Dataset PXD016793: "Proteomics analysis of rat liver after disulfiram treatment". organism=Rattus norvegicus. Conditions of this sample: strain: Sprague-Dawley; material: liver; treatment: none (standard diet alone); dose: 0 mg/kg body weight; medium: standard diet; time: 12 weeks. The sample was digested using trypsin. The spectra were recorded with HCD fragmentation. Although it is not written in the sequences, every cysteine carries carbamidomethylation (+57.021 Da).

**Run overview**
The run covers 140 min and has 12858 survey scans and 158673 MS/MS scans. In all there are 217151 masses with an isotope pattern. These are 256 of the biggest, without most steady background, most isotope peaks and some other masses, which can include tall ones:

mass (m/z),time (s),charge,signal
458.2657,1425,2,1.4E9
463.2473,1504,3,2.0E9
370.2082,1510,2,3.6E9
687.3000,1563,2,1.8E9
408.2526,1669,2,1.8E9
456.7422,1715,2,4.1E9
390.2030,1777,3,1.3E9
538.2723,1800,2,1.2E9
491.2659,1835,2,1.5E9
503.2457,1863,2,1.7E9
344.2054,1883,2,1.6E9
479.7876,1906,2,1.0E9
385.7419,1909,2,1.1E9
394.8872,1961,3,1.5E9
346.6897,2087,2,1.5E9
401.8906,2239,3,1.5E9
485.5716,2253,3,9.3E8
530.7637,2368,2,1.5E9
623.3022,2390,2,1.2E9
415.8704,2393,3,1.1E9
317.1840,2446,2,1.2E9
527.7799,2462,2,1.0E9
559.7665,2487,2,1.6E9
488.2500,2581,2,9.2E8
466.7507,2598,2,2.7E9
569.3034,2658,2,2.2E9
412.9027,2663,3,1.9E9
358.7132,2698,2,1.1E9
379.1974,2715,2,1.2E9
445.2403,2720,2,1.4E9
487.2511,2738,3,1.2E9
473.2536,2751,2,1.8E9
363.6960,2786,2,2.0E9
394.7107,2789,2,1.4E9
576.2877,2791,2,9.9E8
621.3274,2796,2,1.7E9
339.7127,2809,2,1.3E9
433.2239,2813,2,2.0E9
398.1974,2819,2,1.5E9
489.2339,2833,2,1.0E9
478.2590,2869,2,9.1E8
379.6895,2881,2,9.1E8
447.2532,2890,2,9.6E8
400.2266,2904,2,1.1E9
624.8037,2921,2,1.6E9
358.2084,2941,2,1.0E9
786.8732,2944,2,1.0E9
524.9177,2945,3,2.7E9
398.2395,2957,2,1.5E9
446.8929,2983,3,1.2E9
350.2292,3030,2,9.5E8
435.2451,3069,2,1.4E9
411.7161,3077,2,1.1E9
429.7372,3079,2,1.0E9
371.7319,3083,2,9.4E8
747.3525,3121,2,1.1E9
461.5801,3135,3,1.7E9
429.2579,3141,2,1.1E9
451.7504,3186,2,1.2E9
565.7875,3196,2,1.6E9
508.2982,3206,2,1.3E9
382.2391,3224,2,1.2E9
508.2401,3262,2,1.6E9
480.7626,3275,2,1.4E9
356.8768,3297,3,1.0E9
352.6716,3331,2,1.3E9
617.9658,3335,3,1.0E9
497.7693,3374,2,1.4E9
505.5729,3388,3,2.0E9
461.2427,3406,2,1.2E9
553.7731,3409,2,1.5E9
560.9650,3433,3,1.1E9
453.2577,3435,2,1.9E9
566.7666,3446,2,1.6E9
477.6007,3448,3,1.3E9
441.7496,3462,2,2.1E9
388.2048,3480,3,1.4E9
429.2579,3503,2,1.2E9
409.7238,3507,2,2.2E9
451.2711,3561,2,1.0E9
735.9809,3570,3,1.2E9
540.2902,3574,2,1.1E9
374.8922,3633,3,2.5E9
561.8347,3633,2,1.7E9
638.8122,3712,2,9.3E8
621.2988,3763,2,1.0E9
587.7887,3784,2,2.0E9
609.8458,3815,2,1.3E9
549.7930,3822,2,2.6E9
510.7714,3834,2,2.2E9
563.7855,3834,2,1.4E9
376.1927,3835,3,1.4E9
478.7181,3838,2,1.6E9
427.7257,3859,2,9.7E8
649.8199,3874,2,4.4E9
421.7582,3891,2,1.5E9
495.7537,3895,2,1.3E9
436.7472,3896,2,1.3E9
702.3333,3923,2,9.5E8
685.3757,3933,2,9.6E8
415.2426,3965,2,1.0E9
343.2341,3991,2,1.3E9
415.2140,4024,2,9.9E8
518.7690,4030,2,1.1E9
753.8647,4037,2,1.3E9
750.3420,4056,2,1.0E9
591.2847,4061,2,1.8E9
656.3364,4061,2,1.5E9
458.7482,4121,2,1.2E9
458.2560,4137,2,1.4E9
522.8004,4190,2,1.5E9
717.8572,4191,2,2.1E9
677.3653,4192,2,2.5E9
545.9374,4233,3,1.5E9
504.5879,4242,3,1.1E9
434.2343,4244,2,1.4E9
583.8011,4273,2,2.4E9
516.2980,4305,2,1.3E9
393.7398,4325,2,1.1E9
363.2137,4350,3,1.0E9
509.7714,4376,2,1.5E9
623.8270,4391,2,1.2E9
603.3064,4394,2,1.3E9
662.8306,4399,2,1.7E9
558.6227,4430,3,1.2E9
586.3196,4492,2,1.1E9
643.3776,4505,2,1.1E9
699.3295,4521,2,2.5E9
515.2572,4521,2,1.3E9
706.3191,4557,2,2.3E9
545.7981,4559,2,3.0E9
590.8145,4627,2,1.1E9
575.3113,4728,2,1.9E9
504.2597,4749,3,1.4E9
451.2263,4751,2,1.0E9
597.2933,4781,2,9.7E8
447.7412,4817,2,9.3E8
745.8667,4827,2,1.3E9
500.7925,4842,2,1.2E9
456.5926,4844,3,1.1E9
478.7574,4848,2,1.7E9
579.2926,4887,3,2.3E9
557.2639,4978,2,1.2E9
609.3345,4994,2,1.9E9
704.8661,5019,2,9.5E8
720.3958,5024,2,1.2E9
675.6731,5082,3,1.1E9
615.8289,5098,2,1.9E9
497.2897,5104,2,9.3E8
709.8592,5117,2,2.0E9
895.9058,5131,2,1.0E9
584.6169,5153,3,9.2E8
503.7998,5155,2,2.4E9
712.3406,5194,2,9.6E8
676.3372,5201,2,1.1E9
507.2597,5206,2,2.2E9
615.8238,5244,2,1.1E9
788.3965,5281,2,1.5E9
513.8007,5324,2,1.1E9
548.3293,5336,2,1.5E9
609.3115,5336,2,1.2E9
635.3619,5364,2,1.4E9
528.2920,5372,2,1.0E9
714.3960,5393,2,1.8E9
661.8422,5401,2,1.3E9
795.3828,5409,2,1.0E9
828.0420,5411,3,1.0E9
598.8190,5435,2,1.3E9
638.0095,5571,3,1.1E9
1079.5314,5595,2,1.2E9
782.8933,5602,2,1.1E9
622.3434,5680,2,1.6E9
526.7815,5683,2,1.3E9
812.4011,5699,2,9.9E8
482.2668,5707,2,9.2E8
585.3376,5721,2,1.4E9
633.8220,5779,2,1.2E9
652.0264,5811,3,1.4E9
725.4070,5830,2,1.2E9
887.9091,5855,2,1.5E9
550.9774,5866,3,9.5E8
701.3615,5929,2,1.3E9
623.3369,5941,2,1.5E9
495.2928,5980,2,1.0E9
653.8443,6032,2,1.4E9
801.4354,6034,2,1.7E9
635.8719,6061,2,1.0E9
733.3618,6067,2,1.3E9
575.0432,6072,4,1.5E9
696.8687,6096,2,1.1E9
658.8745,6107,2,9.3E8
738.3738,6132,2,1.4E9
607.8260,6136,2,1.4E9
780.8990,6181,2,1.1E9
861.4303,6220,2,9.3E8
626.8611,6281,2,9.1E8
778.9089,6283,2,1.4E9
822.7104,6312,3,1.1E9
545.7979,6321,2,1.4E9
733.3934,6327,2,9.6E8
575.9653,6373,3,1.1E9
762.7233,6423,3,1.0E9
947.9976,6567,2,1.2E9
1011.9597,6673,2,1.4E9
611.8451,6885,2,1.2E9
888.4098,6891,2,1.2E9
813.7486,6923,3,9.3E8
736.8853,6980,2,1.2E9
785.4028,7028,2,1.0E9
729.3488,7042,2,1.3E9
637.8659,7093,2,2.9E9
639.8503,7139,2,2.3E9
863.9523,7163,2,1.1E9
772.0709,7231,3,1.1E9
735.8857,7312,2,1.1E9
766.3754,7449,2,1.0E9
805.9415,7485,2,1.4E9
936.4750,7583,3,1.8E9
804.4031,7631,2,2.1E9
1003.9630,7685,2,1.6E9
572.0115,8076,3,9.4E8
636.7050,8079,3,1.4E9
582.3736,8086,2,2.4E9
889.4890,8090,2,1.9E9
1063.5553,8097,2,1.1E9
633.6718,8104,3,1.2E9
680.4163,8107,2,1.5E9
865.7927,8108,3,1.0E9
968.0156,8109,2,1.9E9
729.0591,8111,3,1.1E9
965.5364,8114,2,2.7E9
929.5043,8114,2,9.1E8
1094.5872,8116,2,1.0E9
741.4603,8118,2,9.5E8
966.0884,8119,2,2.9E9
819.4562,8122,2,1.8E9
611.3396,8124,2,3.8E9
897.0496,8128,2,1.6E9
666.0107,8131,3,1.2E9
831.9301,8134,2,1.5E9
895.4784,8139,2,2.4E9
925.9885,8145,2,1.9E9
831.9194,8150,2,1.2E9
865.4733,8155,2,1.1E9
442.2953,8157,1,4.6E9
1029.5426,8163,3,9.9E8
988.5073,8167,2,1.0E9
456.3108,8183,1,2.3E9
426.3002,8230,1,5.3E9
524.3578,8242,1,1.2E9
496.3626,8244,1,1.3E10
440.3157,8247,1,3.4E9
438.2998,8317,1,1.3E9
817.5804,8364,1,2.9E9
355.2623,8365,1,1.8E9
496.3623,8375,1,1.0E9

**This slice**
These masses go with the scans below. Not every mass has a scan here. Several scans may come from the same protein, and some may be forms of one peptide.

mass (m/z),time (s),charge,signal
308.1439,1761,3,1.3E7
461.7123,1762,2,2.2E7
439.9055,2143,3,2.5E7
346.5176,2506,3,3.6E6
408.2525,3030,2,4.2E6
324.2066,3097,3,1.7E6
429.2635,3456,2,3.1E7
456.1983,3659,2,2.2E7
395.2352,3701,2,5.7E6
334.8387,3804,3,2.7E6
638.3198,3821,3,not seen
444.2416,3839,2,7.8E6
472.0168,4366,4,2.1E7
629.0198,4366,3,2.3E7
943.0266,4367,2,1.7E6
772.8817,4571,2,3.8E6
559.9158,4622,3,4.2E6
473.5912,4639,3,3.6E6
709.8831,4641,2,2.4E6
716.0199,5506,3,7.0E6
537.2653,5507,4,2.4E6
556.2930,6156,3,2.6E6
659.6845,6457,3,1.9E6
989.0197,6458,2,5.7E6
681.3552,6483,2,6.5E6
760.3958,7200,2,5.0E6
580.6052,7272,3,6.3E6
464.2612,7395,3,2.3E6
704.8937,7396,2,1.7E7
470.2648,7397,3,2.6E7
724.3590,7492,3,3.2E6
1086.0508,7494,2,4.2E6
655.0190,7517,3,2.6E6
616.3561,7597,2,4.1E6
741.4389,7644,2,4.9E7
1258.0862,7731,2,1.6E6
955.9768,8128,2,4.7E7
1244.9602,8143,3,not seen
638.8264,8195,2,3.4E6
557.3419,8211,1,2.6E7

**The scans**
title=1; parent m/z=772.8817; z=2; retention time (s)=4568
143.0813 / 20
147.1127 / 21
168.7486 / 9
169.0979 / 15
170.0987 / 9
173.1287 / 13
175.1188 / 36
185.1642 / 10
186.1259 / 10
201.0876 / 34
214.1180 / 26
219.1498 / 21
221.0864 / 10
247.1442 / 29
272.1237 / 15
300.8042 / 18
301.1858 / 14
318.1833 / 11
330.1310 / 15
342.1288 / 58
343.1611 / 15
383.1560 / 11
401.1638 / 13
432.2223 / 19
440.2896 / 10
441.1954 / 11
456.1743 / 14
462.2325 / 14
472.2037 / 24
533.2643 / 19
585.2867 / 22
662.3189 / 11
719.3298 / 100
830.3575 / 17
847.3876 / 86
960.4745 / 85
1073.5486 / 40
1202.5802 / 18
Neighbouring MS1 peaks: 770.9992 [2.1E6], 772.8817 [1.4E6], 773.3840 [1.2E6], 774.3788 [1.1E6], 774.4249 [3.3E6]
Fragment ions:
y1: 175.12
y4: 462.23
y5: 533.26
y7: 719.33
y8: 847.39
y9: 960.47
y10: 1073.55
b2: 143.08
b3: 214.12
b4: 343.16
b5: 472.20
b6: 585.29
y8-17: 830.36
a3: 186.13
AE internal: 201.09
AAE internal: 272.12
AEE internal: 330.13
AAEE internal: 401.16
Peptide candidates: {"AAAEELLQGEASAER": 0.99}
From: Tubulin-specific chaperone C (Tbcc, M0R7S2)

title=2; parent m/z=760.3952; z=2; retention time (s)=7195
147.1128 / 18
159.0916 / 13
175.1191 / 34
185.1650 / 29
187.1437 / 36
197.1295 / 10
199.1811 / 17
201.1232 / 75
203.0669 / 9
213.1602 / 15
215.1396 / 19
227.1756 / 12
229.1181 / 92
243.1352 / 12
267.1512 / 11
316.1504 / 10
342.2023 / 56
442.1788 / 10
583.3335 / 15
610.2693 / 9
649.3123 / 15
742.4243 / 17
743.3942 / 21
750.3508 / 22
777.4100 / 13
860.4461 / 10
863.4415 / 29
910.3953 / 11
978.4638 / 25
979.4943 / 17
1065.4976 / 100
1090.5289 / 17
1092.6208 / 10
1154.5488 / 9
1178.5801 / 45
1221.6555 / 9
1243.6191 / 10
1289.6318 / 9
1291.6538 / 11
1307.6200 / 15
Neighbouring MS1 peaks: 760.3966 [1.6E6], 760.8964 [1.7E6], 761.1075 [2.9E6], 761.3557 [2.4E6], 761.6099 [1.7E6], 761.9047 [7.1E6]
Fragment ions:
y1: 175.12
y5: 649.31
y6: 750.35
y7: 863.44
y8: 978.46
y9: 1065.50
y10: 1178.58
y11: 1291.65
b2: 229.12
b3: 342.20
a2: 201.12
LT-28 internal: 187.14
LT-18 internal: 197.13
IL-28 internal: 199.18
SD internal: 203.07
LT internal: 215.14
IL internal: 227.18
LSD internal: 316.15
Peptide candidates: {"DILLSDLTNCTVR": 0.99}
From: Tubulin-specific chaperone C (Tbcc, M0R7S2)
Further peaks fit a co-eluting peptide: FFM(+15.99)PAWNLEITGTYAQTEM(+15.99)GHGTHLR (4+, m/z 760.86): b3 442.18, y5 583.33, b5 610.27, y7 777.41, b7 910.40

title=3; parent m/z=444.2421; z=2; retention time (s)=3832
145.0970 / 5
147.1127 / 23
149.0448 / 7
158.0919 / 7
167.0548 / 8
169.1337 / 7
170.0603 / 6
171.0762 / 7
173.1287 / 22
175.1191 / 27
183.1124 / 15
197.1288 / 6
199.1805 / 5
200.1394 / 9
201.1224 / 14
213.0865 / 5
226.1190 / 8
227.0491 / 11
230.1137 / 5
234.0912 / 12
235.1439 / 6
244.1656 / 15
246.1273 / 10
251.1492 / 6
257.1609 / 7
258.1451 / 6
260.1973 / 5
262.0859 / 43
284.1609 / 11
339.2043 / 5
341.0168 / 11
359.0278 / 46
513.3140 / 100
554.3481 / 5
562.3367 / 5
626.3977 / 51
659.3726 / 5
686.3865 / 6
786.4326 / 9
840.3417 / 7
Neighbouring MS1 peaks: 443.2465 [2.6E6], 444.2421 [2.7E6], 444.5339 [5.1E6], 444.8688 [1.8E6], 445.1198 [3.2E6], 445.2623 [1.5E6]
Fragment ions:
y1: 175.12
y4: 513.31
y4^2+: 257.16
y5: 626.40
y6: 786.43
b2: 262.09
y1-17: 158.09
a2: 234.09
PQ internal: 226.12
LPQ internal: 339.20
Peptide candidates: {"TCLPQIR": 0.98}
From: Copine 3 (Cpne3, D3ZLA3)

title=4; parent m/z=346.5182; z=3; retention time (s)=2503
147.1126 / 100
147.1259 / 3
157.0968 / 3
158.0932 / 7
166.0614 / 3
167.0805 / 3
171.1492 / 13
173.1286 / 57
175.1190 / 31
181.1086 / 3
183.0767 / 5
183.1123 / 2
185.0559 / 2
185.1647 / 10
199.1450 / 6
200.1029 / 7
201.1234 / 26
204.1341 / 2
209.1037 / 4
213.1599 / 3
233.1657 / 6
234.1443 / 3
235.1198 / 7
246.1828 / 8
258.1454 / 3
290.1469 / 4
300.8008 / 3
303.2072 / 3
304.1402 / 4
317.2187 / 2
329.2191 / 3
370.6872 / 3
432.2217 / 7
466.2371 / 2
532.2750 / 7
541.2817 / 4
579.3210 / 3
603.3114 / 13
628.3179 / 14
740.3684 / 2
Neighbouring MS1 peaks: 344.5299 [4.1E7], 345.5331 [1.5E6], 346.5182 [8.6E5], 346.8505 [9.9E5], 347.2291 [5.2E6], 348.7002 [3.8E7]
Fragment ions:
y1: 175.12
y2: 290.15
y4: 532.28
y5: 603.31
y6: 740.37
y6^2+: 370.69
b2: 201.12
b8^2+: 432.22
y1-17: 158.09
b2-18: 183.11
a2: 173.13
HA-28 internal: 181.11
HA internal: 209.10
PH internal: 235.12
Peptide candidates: {"LSPHALEDR": 0.99}
From: Indoleamine 2,3-dioxygenase 2 (Ido2, F1LV46)

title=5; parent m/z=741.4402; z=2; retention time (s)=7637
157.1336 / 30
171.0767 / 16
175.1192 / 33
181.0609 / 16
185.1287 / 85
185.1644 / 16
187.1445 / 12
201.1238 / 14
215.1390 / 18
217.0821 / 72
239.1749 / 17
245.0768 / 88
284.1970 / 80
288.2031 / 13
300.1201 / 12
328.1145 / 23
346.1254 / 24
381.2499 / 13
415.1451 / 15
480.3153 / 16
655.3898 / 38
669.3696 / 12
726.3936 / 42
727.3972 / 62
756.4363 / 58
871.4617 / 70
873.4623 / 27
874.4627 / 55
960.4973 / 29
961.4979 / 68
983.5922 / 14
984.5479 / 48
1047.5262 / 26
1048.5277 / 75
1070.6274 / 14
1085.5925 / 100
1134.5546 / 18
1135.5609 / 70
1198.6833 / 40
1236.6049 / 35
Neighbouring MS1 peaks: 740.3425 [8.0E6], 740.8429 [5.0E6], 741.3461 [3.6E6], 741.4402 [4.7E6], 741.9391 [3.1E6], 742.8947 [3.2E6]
Fragment ions:
y1: 175.12
y6: 655.39
y7: 756.44
y8: 871.46
y9: 984.55
y10: 1085.59
y11: 1198.68
b2: 185.13
b3: 284.20
b5-18: 480.32
a2: 157.13
Peptide candidates: {"ALVITIDTPVLGNR": 0.99}
From: 2-Hydroxyacid oxidase 2 (Hao2, Q07523)

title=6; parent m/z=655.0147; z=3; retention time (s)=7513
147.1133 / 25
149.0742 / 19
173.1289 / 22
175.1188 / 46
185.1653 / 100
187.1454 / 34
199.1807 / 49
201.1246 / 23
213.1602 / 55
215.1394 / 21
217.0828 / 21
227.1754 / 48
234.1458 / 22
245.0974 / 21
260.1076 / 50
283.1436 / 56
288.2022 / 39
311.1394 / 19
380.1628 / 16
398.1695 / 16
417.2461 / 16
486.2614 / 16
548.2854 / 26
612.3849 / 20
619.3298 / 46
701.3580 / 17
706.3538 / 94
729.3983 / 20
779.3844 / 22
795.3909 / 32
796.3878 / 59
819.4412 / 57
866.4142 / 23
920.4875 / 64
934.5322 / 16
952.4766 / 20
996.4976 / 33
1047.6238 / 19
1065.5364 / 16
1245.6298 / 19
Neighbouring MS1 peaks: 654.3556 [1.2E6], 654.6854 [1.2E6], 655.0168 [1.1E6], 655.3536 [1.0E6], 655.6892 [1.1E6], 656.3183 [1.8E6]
Fragment ions:
y1: 175.12
y2: 288.20
y3: 417.25
y4: 548.29
y5: 619.33
y6: 706.35
y7: 819.44
y8: 920.49
b2: 213.16
a2: 185.17
LS-28 internal: 173.13
TL-28 internal: 187.15
LS internal: 201.12
TL internal: 215.14
SE internal: 217.08
Peptide candidates: {"VLSELGVN(+0.98)TQTLSAMEIR as its M+1 isotope": 0.70, "VLSELGVNTQTLSAMEIR as its M+2 isotope": 0.10, "VLSELGVNTQ(+0.98)TLSAMEIR as its M+1 isotope": 0.10}
Deamidation and a 13C precursor both add about 1 Da.
From: Isoleucine--tRNA ligase, mitochondrial (Iars2, A0A0G2K261)

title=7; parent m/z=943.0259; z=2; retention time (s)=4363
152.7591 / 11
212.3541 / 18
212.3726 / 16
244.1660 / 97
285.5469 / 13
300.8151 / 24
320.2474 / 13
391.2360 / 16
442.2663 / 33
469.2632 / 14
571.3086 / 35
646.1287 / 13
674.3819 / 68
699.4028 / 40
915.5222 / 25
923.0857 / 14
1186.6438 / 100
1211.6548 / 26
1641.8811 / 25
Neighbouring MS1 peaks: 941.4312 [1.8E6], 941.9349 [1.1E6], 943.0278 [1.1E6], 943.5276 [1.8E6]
Fragment ions:
y2: 244.17
y3: 391.24
y6: 674.38
y11: 1186.64
b4: 442.27
b5: 571.31
b6: 699.40
b11: 1211.65
b15: 1641.88
Peptide candidates: {"ALKEEKPTQSVPVSFPK": 0.90}
From: 2-Hydroxyacid oxidase 2 (Hao2, Q07523)

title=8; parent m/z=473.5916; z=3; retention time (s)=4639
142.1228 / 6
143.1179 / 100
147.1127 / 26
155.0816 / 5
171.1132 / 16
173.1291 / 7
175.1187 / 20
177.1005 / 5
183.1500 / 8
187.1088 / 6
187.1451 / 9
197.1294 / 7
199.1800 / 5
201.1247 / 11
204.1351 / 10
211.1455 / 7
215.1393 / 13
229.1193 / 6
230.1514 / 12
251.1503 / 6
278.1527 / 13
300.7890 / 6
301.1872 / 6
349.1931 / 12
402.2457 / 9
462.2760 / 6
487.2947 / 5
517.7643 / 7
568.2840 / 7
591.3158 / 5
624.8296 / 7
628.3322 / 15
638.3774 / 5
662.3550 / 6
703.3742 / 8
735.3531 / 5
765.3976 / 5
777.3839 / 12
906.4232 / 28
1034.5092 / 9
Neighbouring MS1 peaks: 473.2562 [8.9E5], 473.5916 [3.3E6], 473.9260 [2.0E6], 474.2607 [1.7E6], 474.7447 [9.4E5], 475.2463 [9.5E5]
Fragment ions:
y1: 147.11
y2: 278.15
y3: 349.19
y4: 462.28
y5: 591.32
y6: 662.36
y7: 777.38
y8: 906.42
y9: 1034.51
y9^2+: 517.76
y10^2+: 568.28
y11^2+: 624.83
b2: 171.11
a2: 143.12
LT-28 internal: 187.15
LT-18 internal: 197.13
LT internal: 215.14
TK internal: 230.15
Peptide candidates: {"GILTKEDAELAMK": 0.99}
From: 2-Hydroxyacid oxidase 2 (Hao2, Q07523)

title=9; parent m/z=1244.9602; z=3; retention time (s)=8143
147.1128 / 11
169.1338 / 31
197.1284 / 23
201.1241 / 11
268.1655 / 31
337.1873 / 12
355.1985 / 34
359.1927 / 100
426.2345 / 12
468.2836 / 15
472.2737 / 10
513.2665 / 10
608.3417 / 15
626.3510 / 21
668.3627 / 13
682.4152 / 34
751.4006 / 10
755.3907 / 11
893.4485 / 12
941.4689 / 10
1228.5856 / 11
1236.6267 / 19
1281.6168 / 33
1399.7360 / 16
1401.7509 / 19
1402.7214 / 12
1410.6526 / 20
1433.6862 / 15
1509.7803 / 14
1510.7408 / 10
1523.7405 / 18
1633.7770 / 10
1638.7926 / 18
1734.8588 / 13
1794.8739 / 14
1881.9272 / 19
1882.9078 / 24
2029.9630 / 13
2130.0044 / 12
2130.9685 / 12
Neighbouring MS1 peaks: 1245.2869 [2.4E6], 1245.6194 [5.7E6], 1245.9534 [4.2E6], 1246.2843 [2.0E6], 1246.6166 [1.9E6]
Fragment ions:
y1: 147.11
y3: 359.19
y4: 472.27
y6: 682.42
y12: 1281.62
y13: 1410.65
y14: 1523.74
y15: 1638.79
y17: 1794.87
y18: 1881.93
y18^2+: 941.47
y20: 2130.00
b2: 201.12
b5: 468.28
b7: 626.35
b7-18: 608.34
PV-28 internal: 169.13
PV internal: 197.13
PVA internal: 268.17
SPVA internal: 355.20
PVASA internal: 426.23
Peptide candidates: {"ISPVASALETTFDVTATFSGVDLEGGTCSHPLIPDK": 0.90}
From: Isoleucine--tRNA ligase, mitochondrial (Iars2, A0A0G2K261)

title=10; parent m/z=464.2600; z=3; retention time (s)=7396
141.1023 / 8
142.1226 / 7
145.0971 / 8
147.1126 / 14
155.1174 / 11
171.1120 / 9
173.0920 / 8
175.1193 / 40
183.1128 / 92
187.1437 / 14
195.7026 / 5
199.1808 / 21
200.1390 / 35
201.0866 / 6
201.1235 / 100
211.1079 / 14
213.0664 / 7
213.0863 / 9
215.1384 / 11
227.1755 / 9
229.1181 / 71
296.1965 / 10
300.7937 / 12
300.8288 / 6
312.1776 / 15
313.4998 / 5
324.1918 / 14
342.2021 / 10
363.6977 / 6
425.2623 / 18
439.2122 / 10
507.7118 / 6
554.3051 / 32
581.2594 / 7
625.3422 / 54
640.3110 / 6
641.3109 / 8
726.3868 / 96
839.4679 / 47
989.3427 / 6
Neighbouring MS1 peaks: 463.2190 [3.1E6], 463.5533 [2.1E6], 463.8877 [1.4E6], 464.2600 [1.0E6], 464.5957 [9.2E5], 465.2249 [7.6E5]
Fragment ions: no assignments
Peptide candidates: no peptide assigned

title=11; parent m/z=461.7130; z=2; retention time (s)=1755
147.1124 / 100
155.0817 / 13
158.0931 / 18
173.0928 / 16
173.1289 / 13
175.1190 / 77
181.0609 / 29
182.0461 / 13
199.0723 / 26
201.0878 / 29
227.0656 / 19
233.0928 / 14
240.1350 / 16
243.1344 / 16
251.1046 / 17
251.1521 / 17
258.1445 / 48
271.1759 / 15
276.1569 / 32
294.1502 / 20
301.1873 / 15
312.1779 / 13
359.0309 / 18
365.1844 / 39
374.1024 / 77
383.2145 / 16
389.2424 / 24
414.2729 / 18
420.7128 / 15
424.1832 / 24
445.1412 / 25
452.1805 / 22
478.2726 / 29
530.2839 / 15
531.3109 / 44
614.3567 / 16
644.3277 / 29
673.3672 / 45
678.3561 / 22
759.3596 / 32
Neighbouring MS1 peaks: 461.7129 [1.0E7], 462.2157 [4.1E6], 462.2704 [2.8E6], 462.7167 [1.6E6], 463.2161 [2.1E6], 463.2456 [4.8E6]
Fragment ions:
y1: 147.11
y2: 294.15
y3: 365.18
y4: 478.27
y6: 678.36
y3-64: 301.19
y4-64: 414.27
y6-64: 614.36
b2-18: 227.07
Peptide candidates: {"EDAELAM(+15.99)K": 0.90, "EDM(+15.99)AALEK": 0.05}
More than one sequence is compatible with the scan.
From: 2-Hydroxyacid oxidase 2 (Hao2, Q07523)

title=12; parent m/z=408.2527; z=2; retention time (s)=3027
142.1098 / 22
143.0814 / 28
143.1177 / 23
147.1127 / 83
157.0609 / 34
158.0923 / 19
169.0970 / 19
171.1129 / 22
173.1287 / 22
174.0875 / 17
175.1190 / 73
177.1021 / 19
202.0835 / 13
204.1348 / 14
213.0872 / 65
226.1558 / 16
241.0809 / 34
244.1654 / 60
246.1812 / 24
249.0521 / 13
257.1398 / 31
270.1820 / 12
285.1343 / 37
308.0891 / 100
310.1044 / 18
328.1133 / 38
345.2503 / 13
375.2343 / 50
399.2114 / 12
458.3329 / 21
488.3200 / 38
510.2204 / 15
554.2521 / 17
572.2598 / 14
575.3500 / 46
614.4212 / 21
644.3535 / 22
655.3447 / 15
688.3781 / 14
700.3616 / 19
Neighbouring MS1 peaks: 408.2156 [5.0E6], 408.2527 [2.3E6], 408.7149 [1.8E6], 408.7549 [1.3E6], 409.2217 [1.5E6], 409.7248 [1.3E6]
Fragment ions:
y1: 147.11
y2: 246.18
y3: 345.25
y4: 458.33
y6: 614.42
b2: 202.08
a2: 174.09
Peptide candidates: {"NSGVIVVK": 0.98}
From: Copine 3 (Cpne3, D3ZLA3)

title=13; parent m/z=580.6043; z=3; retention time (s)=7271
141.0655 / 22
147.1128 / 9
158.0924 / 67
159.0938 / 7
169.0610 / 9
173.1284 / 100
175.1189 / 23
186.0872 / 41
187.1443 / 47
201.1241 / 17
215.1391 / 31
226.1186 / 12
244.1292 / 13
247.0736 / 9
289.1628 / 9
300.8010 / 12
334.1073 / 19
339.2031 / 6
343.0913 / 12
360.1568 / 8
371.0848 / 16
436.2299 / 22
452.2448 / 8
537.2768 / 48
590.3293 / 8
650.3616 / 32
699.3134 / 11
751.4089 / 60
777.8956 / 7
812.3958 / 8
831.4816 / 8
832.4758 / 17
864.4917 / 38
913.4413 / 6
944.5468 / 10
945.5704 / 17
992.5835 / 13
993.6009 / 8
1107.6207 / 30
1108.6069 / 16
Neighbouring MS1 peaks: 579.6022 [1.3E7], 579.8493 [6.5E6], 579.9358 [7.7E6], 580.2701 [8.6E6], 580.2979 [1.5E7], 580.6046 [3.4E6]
Fragment ions: no assignments
Peptide candidates: not identified

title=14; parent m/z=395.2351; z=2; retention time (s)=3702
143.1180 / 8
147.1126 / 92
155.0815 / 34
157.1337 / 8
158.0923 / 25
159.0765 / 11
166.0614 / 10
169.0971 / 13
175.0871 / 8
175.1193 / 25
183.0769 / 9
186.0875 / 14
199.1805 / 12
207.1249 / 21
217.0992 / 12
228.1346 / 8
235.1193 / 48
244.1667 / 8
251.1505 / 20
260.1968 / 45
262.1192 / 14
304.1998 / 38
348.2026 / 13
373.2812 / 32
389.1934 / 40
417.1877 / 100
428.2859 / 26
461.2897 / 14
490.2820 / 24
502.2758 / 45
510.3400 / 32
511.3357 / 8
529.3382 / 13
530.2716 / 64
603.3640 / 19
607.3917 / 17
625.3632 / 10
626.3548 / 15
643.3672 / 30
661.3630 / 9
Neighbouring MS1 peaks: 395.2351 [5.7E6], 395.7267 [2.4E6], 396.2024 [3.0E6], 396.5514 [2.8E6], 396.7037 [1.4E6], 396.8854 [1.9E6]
Fragment ions:
y1: 147.11
y2: 260.20
y3: 373.28
y4: 510.34
y5: 607.39
y5^2+: 304.20
b2: 183.08
b4: 417.19
b5: 530.27
b3-18: 262.12
a2: 155.08
a4: 389.19
a5: 502.28
AP internal: 169.10
PH-28 internal: 207.12
PH internal: 235.12
HL internal: 251.15
PHL internal: 348.20
PHLL internal: 461.29
Peptide candidates: {"(-17.03)-QAPHLLK": 0.99}
From: Hematopoietic prostaglandin D synthase (Hpgds, O35543)

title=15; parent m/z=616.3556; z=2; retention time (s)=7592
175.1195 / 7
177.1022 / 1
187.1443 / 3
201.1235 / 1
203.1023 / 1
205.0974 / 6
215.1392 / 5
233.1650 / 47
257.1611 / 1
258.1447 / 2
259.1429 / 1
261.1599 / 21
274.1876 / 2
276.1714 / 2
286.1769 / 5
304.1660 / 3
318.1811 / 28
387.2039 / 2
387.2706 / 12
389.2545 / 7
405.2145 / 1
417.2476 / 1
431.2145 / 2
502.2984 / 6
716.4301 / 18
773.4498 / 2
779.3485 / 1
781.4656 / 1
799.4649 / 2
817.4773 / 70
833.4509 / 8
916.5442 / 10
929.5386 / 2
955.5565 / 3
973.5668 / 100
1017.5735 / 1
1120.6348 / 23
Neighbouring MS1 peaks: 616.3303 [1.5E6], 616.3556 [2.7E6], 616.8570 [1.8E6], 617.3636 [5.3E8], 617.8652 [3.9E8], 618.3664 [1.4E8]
Fragment ions:
y1: 175.12
y7: 833.45
y9: 1017.57
b2: 215.14
b3: 286.18
a2: 187.14
Peptide candidates: {"TLAIPFVEVSR": 0.70}
From: Indoleamine 2,3-dioxygenase 2 (Ido2, F1LV46), if the peptide is right

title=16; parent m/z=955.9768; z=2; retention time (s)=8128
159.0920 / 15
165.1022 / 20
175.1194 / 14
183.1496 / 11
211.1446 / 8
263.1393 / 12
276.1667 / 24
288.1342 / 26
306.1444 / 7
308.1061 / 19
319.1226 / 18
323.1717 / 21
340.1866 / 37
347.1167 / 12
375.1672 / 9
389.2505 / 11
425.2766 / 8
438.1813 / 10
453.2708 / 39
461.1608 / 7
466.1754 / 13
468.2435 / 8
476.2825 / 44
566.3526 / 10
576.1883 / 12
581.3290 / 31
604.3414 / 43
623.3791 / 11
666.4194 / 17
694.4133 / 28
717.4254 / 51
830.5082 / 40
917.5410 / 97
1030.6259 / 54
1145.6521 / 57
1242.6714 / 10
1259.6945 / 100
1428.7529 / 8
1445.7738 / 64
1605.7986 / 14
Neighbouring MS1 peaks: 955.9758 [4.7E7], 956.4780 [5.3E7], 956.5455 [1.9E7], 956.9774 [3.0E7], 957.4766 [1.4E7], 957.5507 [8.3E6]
Fragment ions:
y1: 175.12
y2: 276.17
y3: 389.25
y4: 476.28
y5: 604.34
y6: 717.43
y7: 830.51
y8: 917.54
y9: 1030.63
y10: 1145.65
y11: 1259.69
y12: 1445.77
y13: 1605.80
b3: 306.14
b4: 466.18
y11-17: 1242.67
y12-17: 1428.75
b3-18: 288.13
a4: 438.18
FC internal: 308.11
CW-28 internal: 319.12
CW internal: 347.12
CWN internal: 461.16
CWND internal: 576.19
Imm-W: 159.09
Peptide candidates: {"ASFCWNDLSLLQSITR": 0.99}
From: 2-Hydroxyacid oxidase 2 (Hao2, Q07523)

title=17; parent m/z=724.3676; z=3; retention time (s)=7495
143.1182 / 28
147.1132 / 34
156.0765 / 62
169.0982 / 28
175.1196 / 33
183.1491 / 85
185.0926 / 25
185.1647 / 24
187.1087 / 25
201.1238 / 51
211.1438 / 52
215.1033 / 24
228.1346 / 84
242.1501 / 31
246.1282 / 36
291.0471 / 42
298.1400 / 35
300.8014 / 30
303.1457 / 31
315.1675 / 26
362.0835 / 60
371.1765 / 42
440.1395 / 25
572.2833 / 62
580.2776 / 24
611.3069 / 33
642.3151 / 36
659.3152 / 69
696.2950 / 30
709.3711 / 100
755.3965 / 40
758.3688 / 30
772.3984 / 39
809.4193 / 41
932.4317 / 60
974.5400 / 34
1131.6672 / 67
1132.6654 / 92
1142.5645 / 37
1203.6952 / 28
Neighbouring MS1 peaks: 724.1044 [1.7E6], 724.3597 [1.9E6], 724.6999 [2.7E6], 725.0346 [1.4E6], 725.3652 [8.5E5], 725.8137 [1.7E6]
Fragment ions:
y1: 156.08
y2: 303.15
y5: 572.28
y6: 659.32
y7: 772.40
y8: 932.43
y10: 1142.56
b7: 758.37
b2-18: 185.09
PIC internal: 371.18
Peptide candidates: {"TTIQGQEISAPICISPTAFH": 0.90}
From: 2-Hydroxyacid oxidase 2 (Hao2, Q07523)

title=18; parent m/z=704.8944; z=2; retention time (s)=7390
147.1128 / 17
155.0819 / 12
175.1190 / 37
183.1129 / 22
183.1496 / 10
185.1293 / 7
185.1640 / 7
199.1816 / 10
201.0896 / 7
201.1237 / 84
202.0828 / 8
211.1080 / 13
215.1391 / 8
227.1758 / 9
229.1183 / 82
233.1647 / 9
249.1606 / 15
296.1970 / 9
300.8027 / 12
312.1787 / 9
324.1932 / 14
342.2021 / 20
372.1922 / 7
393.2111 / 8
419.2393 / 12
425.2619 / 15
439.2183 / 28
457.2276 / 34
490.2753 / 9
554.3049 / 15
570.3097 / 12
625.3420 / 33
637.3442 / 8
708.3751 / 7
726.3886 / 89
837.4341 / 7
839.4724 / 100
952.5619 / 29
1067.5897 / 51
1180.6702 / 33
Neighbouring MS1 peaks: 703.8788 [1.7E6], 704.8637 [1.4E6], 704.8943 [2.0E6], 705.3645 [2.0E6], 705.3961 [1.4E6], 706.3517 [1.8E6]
Fragment ions:
y1: 175.12
y2: 312.18
y3: 425.26
y4: 554.30
y5: 625.34
y6: 726.39
y7: 839.47
y8: 952.56
y9: 1067.59
y10: 1180.67
b2: 229.12
b3: 342.20
b4: 457.23
b5: 570.31
y6-18: 708.38
b2-18: 211.11
b3-18: 324.19
b4-18: 439.22
a2: 201.12
IL-28 internal: 199.18
LT internal: 215.14
IL internal: 227.18
Peptide candidates: {"EVLDILTAELHR": 0.99}
From: 2-Hydroxyacid oxidase 2 (Hao2, Q07523)

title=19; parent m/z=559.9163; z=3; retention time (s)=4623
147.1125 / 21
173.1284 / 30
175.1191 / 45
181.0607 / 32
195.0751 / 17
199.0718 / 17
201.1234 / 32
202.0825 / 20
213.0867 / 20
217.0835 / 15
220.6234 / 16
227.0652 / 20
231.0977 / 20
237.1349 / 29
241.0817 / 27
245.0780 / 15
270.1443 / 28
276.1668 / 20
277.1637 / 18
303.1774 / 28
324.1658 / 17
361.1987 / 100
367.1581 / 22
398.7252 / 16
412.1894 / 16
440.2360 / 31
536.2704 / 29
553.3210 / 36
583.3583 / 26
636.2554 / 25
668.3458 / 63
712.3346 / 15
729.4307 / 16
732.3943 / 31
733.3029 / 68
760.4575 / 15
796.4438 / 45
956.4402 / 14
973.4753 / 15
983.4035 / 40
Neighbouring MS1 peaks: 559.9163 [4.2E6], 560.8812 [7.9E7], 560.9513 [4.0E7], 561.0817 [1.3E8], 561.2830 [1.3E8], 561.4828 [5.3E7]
Fragment ions:
y1: 175.12
y2: 361.20
y4: 636.26
y5: 733.30
y5^2+: 367.16
y7: 983.40
b2-18: 241.08
a2: 231.10
VHS internal: 324.17
Peptide candidates: {"EESIVHSYPCDWR": 0.90}
From: Isoleucine--tRNA ligase, mitochondrial (Iars2, A0A0G2K261)

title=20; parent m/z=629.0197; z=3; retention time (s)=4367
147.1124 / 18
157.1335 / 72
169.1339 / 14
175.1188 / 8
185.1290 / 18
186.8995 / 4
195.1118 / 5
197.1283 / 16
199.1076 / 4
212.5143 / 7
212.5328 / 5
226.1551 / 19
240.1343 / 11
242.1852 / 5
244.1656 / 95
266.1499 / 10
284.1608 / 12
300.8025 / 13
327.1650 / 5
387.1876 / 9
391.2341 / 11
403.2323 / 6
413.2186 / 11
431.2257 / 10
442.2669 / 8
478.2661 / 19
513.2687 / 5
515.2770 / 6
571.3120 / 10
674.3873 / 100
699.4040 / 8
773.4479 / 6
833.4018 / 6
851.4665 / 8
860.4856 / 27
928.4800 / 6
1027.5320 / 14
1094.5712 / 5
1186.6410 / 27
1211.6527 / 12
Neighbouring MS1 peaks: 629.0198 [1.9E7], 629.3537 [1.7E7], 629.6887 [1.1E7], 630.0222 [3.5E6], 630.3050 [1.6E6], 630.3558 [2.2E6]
The same neutral mass as scan 7, at another charge and at about the same time. The peaks in common include scan 7's b4, b5, b6, b11, y2, y3, y6 and y11.
Fragment ions:
y1: 147.11
y2: 244.17
y3: 391.23
y4: 478.27
y6: 674.39
y7: 773.45
y8: 860.49
y11: 1186.64
b2: 185.13
b4: 442.27
b5: 571.31
b6: 699.40
b11: 1211.65
y2-18: 226.16
b10-18: 1094.57
a2: 157.13
VP-28 internal: 169.13
VP internal: 197.13
PT internal: 199.11
LK internal: 242.19
SVP-18 internal: 266.15
SVP internal: 284.16
PTQ internal: 327.17
KEE internal: 387.19
PVSF internal: 431.23
PTQSV internal: 513.27
Peptide candidates: {"ALKEEKPTQSVPVSFPK": 0.99}
From: 2-Hydroxyacid oxidase 2 (Hao2, Q07523)

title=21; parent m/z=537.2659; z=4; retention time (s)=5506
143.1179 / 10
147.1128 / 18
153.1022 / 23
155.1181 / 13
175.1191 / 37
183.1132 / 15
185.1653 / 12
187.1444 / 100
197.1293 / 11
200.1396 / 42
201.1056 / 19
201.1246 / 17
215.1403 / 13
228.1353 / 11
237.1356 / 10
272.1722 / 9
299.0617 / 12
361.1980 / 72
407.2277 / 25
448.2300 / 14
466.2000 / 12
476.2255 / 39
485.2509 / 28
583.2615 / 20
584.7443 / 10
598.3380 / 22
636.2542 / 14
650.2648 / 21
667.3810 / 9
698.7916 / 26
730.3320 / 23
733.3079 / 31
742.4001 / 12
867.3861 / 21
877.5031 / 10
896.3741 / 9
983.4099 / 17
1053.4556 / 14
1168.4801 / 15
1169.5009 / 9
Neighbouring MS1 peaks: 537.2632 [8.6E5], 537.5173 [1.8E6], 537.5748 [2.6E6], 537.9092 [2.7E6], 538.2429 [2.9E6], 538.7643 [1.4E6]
Against scan 19, the neutral mass is about 468.31 Da heavier. Recurring here: scan 19's y1, y2, y4, y5 and y7.
Fragment ions:
y1: 175.12
y2: 361.20
y3: 476.23
y4: 636.25
y5: 733.31
y6: 896.37
y7: 983.41
b2: 228.14
a2: 200.14
Peptide candidates: {"NLLKEESIVHSYPCDWR": 0.99}
From: Isoleucine--tRNA ligase, mitochondrial (Iars2, A0A0G2K261)

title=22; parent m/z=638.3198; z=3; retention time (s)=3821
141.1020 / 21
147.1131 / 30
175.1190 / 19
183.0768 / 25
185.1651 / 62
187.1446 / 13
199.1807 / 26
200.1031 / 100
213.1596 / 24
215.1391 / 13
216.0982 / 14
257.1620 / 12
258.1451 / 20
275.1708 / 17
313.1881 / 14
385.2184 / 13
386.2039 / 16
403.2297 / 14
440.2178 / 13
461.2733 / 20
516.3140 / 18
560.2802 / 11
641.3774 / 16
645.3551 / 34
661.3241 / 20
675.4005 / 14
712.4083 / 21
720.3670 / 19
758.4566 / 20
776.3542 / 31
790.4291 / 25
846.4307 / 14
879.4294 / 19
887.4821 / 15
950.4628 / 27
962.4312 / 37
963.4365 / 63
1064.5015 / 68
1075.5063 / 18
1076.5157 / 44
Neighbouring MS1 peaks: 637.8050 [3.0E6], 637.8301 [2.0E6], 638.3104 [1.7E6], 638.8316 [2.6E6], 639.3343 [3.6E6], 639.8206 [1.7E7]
Fragment ions:
y1: 147.11
y2: 275.17
y3: 403.23
y4: 516.31
y5: 645.36
y7: 887.48
b8: 879.43
b8^2+: 440.22
y2-18: 257.16
y2-17: 258.15
y3-18: 385.22
y3-17: 386.20
a2: 199.18
Peptide candidates: {"LLGHQQSDM(+15.99)ELEIQQK": 0.90}
From: Isoleucine--tRNA ligase, mitochondrial (Iars2, A0A0G2K261)

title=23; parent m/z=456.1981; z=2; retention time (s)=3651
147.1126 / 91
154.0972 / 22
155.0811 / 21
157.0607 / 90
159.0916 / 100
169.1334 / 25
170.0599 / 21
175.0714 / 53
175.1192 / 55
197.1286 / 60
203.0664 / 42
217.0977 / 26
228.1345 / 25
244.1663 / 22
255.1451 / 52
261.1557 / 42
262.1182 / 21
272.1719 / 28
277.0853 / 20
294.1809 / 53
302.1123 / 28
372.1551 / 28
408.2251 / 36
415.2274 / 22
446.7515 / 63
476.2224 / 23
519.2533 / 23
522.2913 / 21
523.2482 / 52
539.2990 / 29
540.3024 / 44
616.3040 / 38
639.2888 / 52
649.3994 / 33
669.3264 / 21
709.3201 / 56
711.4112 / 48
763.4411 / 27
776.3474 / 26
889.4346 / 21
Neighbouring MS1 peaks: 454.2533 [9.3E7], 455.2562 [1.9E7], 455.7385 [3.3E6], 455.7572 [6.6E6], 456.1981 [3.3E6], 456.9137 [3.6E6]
Fragment ions:
y1: 147.11
y2: 261.16
y3: 408.23
y4: 523.25
y5: 709.32
b2: 203.07
a2: 175.07
Imm-W: 159.09
Peptide candidates: {"SDWDFNK": 0.99}
From: 2-Hydroxyacid oxidase 2 (Hao2, Q07523)

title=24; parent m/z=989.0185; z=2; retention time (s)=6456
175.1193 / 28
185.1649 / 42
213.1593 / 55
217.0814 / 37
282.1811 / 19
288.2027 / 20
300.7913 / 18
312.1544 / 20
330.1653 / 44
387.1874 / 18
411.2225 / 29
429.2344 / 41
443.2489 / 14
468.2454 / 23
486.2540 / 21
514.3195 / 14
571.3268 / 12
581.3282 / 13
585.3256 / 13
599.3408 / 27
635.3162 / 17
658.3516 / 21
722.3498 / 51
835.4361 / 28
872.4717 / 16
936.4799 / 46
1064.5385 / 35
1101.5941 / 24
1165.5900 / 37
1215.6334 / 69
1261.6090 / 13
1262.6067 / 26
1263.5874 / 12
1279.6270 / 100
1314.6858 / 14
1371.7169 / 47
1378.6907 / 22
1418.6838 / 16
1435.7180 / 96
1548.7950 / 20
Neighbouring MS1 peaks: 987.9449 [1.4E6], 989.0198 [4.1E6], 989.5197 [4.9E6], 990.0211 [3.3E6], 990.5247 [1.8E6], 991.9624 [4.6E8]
Fragment ions:
y1: 175.12
y2: 288.20
y5: 635.32
y6: 722.35
y7: 835.44
y8: 936.48
y9: 1064.54
y10: 1165.59
y11: 1279.63
y12: 1378.69
y13: 1435.72
y14: 1548.80
b2: 213.16
b4: 429.23
b6: 599.34
y6-64: 658.35
y10-64: 1101.59
y11-64: 1215.63
y11-18: 1261.61
y11-17: 1262.61
y13-64: 1371.72
y13-17: 1418.68
b3-18: 282.18
b4-18: 411.22
b6-18: 581.33
a2: 185.16
SE internal: 217.08
LSE-18 internal: 312.15
LSE internal: 330.17
SELG internal: 387.19
LSEL internal: 443.25
Peptide candidates: {"VLSELGVNTQTLSAM(+15.99)EIR": 0.99}
From: Isoleucine--tRNA ligase, mitochondrial (Iars2, A0A0G2K261)

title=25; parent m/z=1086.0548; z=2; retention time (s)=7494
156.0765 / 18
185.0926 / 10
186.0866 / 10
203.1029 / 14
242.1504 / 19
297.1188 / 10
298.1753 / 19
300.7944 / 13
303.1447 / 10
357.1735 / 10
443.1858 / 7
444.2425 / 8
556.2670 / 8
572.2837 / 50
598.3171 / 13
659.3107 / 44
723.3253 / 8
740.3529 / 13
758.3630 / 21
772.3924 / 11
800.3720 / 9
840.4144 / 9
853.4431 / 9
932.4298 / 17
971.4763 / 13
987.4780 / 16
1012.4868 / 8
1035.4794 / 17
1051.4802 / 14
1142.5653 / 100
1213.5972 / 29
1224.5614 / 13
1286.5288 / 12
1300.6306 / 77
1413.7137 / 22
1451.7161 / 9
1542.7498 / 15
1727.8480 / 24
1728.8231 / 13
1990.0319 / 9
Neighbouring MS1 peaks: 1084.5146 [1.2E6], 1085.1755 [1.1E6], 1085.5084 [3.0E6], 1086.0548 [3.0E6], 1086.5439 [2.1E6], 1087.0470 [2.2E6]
Same neutral mass as scan 17, in a different charge state and at about the same time. The peaks in common include that scan's b7, y1, y2, y5, y6, y7, y8 and y10.
Fragment ions:
y1: 156.08
y2: 303.14
y5: 572.28
y6: 659.31
y7: 772.39
y8: 932.43
y10: 1142.57
y11: 1213.60
y12: 1300.63
y13: 1413.71
y14: 1542.75
y16: 1727.85
b2: 203.10
b4: 444.24
b7: 758.36
b2-18: 185.09
b3-18: 298.18
b7-18: 740.35
b8-18: 853.44
b10-17: 1012.49
QG internal: 186.09
IQ internal: 242.15
SPTA internal: 357.17
QGQE internal: 443.19
Peptide candidates: {"TTIQGQEISAPICISPTAFH": 0.90}
From: 2-Hydroxyacid oxidase 2 (Hao2, Q07523)

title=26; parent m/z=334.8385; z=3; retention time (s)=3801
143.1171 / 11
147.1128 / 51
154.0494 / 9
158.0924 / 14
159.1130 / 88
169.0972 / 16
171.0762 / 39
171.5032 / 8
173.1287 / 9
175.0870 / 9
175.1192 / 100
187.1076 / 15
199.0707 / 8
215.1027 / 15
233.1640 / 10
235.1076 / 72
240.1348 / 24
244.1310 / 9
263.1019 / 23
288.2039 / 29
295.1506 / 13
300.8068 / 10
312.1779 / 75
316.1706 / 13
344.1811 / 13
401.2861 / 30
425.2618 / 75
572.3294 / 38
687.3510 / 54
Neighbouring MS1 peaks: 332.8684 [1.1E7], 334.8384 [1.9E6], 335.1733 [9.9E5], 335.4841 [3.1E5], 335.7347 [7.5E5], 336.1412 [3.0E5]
Fragment ions:
y1: 175.12
y2: 312.18
y3: 425.26
y4: 572.33
y5: 687.35
y5^2+: 344.18
y1-17: 158.09
y2-17: 295.15
b2-18: 199.07
SV-28 internal: 159.11
SV-18 internal: 169.10
SV internal: 187.11
VD internal: 215.10
DF-28 internal: 235.11
DF internal: 263.10
Peptide candidates: {"ESVDFLHR": 0.99}
From: Indoleamine 2,3-dioxygenase 2 (Ido2, F1LV46)

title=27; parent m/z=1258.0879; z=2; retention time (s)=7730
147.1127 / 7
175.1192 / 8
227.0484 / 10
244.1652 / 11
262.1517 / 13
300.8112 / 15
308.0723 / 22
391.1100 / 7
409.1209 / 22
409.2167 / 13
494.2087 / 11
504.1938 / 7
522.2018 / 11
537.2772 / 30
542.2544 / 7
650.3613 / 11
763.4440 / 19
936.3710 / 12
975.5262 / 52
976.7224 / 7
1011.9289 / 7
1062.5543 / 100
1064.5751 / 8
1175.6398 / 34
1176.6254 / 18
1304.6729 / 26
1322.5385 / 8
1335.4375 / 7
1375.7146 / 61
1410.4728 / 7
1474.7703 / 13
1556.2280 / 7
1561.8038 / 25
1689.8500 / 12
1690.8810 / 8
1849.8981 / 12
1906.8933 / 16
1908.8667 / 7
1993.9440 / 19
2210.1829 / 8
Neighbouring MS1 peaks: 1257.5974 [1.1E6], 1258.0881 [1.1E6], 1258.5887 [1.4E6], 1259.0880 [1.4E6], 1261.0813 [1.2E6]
Fragment ions:
y1: 175.12
y2: 262.15
y3: 409.22
y4: 537.28
y5: 650.36
y6: 763.44
y8: 975.53
y9: 1062.55
y10: 1175.64
y11: 1304.67
y12: 1375.71
y13: 1474.77
y14: 1561.80
y15: 1689.85
y16: 1849.90
y18: 1993.94
b2: 308.07
b3: 409.12
b4: 522.20
b3-18: 391.11
b4-18: 504.19
b12-18: 1322.54
a4: 494.21
Peptide candidates: {"CM(+15.99)TLSGCQSVAEISPDLIQFSR": 0.99}
From: 2-Hydroxyacid oxidase 2 (Hao2, Q07523)

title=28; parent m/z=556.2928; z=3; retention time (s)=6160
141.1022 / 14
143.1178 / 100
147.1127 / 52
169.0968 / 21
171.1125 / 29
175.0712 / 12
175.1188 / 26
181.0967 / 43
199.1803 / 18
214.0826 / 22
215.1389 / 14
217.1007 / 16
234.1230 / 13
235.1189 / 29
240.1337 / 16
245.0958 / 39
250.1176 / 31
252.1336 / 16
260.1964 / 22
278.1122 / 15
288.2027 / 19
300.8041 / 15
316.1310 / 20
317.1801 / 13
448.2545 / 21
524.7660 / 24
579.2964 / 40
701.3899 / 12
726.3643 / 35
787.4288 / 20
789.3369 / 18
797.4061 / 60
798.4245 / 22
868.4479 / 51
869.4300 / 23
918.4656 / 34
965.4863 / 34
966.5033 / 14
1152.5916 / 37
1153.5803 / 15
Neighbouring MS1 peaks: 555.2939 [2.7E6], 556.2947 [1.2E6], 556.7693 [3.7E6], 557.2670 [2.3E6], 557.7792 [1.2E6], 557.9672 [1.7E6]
Fragment ions:
y1: 175.12
y6: 787.43
y7: 918.47
y9: 1152.59
y14^2+: 798.42
b2: 171.11
b3-18: 240.13
a2: 143.12
Peptide candidates: {"AVSSGLPHMIEELQR": 0.90}
From: Cullin 2 (Cul2, D4A0H4)
Further peaks fit a co-eluting peptide: M(+15.99)PAAFMGMLK (2+, m/z 556.77): y1 147.11, b2 245.10, y2 260.20, b3 316.13, y5 579.30, y6 726.36, y7 797.41

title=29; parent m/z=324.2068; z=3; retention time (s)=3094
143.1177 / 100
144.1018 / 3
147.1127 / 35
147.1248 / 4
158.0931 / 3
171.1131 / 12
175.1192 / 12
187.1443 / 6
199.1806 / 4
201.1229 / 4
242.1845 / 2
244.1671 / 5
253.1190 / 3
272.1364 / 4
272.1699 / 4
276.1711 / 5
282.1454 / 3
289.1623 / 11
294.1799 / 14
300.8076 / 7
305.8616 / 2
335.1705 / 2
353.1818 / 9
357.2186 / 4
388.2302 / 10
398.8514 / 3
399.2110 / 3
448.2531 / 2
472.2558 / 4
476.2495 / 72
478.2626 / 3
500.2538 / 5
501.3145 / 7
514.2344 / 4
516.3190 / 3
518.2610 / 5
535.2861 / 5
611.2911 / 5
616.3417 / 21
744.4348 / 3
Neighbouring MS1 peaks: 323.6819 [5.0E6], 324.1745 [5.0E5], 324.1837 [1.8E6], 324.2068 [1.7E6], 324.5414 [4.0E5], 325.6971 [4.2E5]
Fragment ions:
y1: 175.12
y2: 289.16
y3: 388.23
y4: 501.31
y5: 616.34
y6: 744.43
y1-17: 158.09
y2-17: 272.14
a2: 199.18
Peptide candidates: {"ILKDIVNR": 0.99}
From: Isoleucine--tRNA ligase, mitochondrial (Iars2, A0A0G2K261)

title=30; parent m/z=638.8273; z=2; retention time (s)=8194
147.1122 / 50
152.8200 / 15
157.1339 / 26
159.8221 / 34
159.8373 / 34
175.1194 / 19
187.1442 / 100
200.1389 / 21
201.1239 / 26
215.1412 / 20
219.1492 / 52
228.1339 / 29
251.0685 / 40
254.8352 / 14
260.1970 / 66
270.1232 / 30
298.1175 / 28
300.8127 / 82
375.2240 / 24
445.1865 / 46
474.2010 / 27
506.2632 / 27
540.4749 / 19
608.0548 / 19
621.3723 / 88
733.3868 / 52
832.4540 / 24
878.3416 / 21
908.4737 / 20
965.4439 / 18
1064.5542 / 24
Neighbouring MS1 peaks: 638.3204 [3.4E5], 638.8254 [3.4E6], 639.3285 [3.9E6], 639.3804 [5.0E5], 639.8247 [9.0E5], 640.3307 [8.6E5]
Fragment ions:
y1: 147.11
y2: 260.20
y3: 375.22
y4: 506.26
y6: 733.39
y7: 832.45
b2: 298.12
b3: 445.19
a2: 270.12
NIMD internal: 474.20
Peptide candidates: {"(-17.03)-QWFVNIMDIK": 0.90}
From: Isoleucine--tRNA ligase, mitochondrial (Iars2, A0A0G2K261)

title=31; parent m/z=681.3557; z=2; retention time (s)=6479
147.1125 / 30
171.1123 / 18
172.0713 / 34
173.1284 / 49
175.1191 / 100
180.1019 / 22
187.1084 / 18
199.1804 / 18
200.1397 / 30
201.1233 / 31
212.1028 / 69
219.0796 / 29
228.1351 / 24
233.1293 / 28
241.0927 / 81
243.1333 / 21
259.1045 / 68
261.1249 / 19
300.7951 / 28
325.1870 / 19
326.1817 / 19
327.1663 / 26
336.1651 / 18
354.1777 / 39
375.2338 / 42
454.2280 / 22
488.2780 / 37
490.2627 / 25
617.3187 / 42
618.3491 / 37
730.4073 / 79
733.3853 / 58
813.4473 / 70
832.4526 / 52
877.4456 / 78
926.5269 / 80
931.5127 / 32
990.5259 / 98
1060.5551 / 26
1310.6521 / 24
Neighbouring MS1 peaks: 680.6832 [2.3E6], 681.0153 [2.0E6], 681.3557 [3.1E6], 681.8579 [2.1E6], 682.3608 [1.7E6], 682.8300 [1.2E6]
Fragment ions:
y1: 175.12
y4: 488.28
y5: 617.32
y6: 730.41
y7: 877.45
y8: 990.53
b2: 172.07
b3: 259.10
y7-64: 813.45
y8-64: 926.53
b3-18: 241.09
b4-18: 354.18
Peptide candidates: {"GNSIIM(+15.99)LEALER": 0.99}
From: Small nuclear ribonucleoprotein G (Snrpg, B5DEP7)

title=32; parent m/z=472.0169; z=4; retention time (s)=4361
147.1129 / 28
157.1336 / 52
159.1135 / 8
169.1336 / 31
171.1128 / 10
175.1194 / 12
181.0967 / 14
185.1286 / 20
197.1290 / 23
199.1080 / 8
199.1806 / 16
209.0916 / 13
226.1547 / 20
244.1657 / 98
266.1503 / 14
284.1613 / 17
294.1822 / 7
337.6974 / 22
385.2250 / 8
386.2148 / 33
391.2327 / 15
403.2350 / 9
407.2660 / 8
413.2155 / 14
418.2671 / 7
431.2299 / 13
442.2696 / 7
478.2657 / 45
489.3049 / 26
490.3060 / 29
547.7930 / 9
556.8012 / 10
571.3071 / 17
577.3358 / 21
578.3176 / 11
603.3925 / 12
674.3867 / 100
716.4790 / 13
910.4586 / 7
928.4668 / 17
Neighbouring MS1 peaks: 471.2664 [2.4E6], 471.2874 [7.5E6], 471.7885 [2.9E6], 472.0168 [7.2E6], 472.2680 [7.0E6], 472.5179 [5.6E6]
Same neutral mass as scan 20, in a different charge state and at about the same time. Shared peaks include scan 20's b2, b4, b5, y1, y2, y3, y4 and y6.
Fragment ions:
y1: 147.11
y2: 244.17
y3: 391.23
y4: 478.27
y5: 577.34
y6: 674.39
y6^2+: 337.70
b2: 185.13
b4: 442.27
b5: 571.31
b10^2+: 556.80
y2-18: 226.15
b10-18^2+: 547.79
a2: 157.13
VP-28 internal: 169.13
PT-28 internal: 171.11
PT-18 internal: 181.10
VP internal: 197.13
PT internal: 199.11
SVP-18 internal: 266.15
SVP internal: 284.16
PVSF internal: 431.23
Peptide candidates: {"ALKEEKPTQSVPVSFPK": 0.99}
From: 2-Hydroxyacid oxidase 2 (Hao2, Q07523)

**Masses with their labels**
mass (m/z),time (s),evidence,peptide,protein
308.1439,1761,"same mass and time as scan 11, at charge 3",EDAELAM(+15.99)K,Hao2
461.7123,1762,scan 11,EDAELAM(+15.99)K,Hao2
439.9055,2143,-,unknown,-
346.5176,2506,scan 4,LSPHALEDR,Ido2
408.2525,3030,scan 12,NSGVIVVK,Cpne3
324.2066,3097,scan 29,ILKDIVNR,Iars2
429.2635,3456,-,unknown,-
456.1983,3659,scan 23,SDWDFNK,Hao2
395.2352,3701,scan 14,(-17.03)-QAPHLLK,Hpgds
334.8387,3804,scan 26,ESVDFLHR,Ido2
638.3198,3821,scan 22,LLGHQQSDM(+15.99)ELEIQQK,Iars2
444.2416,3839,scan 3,TCLPQIR,Cpne3
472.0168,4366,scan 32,ALKEEKPTQSVPVSFPK,Hao2
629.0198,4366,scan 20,ALKEEKPTQSVPVSFPK,Hao2
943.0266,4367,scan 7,ALKEEKPTQSVPVSFPK,Hao2
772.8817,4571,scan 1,AAAEELLQGEASAER,Tbcc
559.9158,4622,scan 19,EESIVHSYPCDWR,Iars2
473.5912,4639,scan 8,GILTKEDAELAMK,Hao2
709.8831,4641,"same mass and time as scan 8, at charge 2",GILTKEDAELAMK,Hao2
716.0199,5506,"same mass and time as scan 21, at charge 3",NLLKEESIVHSYPCDWR,Iars2
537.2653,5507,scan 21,NLLKEESIVHSYPCDWR,Iars2
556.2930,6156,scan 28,AVSSGLPHMIEELQR,Cul2
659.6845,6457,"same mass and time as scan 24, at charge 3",VLSELGVNTQTLSAM(+15.99)EIR,Iars2
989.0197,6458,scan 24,VLSELGVNTQTLSAM(+15.99)EIR,Iars2
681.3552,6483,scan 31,GNSIIM(+15.99)LEALER,Snrpg
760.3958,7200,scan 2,DILLSDLTNCTVR,Tbcc
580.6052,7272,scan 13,unknown,-
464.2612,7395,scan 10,unknown,-
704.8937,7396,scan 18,EVLDILTAELHR,Hao2
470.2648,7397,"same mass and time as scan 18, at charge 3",EVLDILTAELHR,Hao2
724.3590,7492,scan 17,TTIQGQEISAPICISPTAFH,Hao2
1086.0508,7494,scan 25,TTIQGQEISAPICISPTAFH,Hao2
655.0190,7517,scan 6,VLSELGVN(+0.98)TQTLSAMEIR as its M+1 isotope (uncertain),Iars2
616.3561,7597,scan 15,TLAIPFVEVSR (uncertain),"Ido2, if the peptide is right"
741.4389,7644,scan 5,ALVITIDTPVLGNR,Hao2
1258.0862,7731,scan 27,CM(+15.99)TLSGCQSVAEISPDLIQFSR,Hao2
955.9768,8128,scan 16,ASFCWNDLSLLQSITR,Hao2
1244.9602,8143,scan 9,ISPVASALETTFDVTATFSGVDLEGGTCSHPLIPDK,Iars2
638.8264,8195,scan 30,(-17.03)-QWFVNIMDIK,Iars2
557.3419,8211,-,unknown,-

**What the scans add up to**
- Scans 1 and 2: 2 peptides of Tubulin-specific chaperone C (Tbcc, M0R7S2). These scans cover residues 68-82 and 199-211 of its 340 residues.
- Scans 3 and 12: 2 peptides of Copine 3 (Cpne3, D3ZLA3). These scans cover residues 358-365 and 479-485 of its 628 residues.
- Scans 4 and 26: 2 peptides of Indoleamine 2,3-dioxygenase 2 (Ido2, F1LV46). These scans cover residues 288-295 and 370-378 of its 405 residues. Scan 15 may belong here too.
- Scans 5, 7, 8, 11, 16, 17, 18, 20, 23, 25, 27 and 32: 9 peptides of 2-Hydroxyacid oxidase 2 (Hao2, Q07523). These scans cover residues 62-81, 133-139, 152-165, 186-218, 225-237 and 319-352 of its 353 residues.
- Scans 6, 9, 19, 21, 22, 24, 29 and 30: 7 peptides of Isoleucine--tRNA ligase, mitochondrial (Iars2, A0A0G2K261). These scans cover residues 75-90, 131-138, 164-181, 337-372, 452-468 and 480-489 of its 986 residues.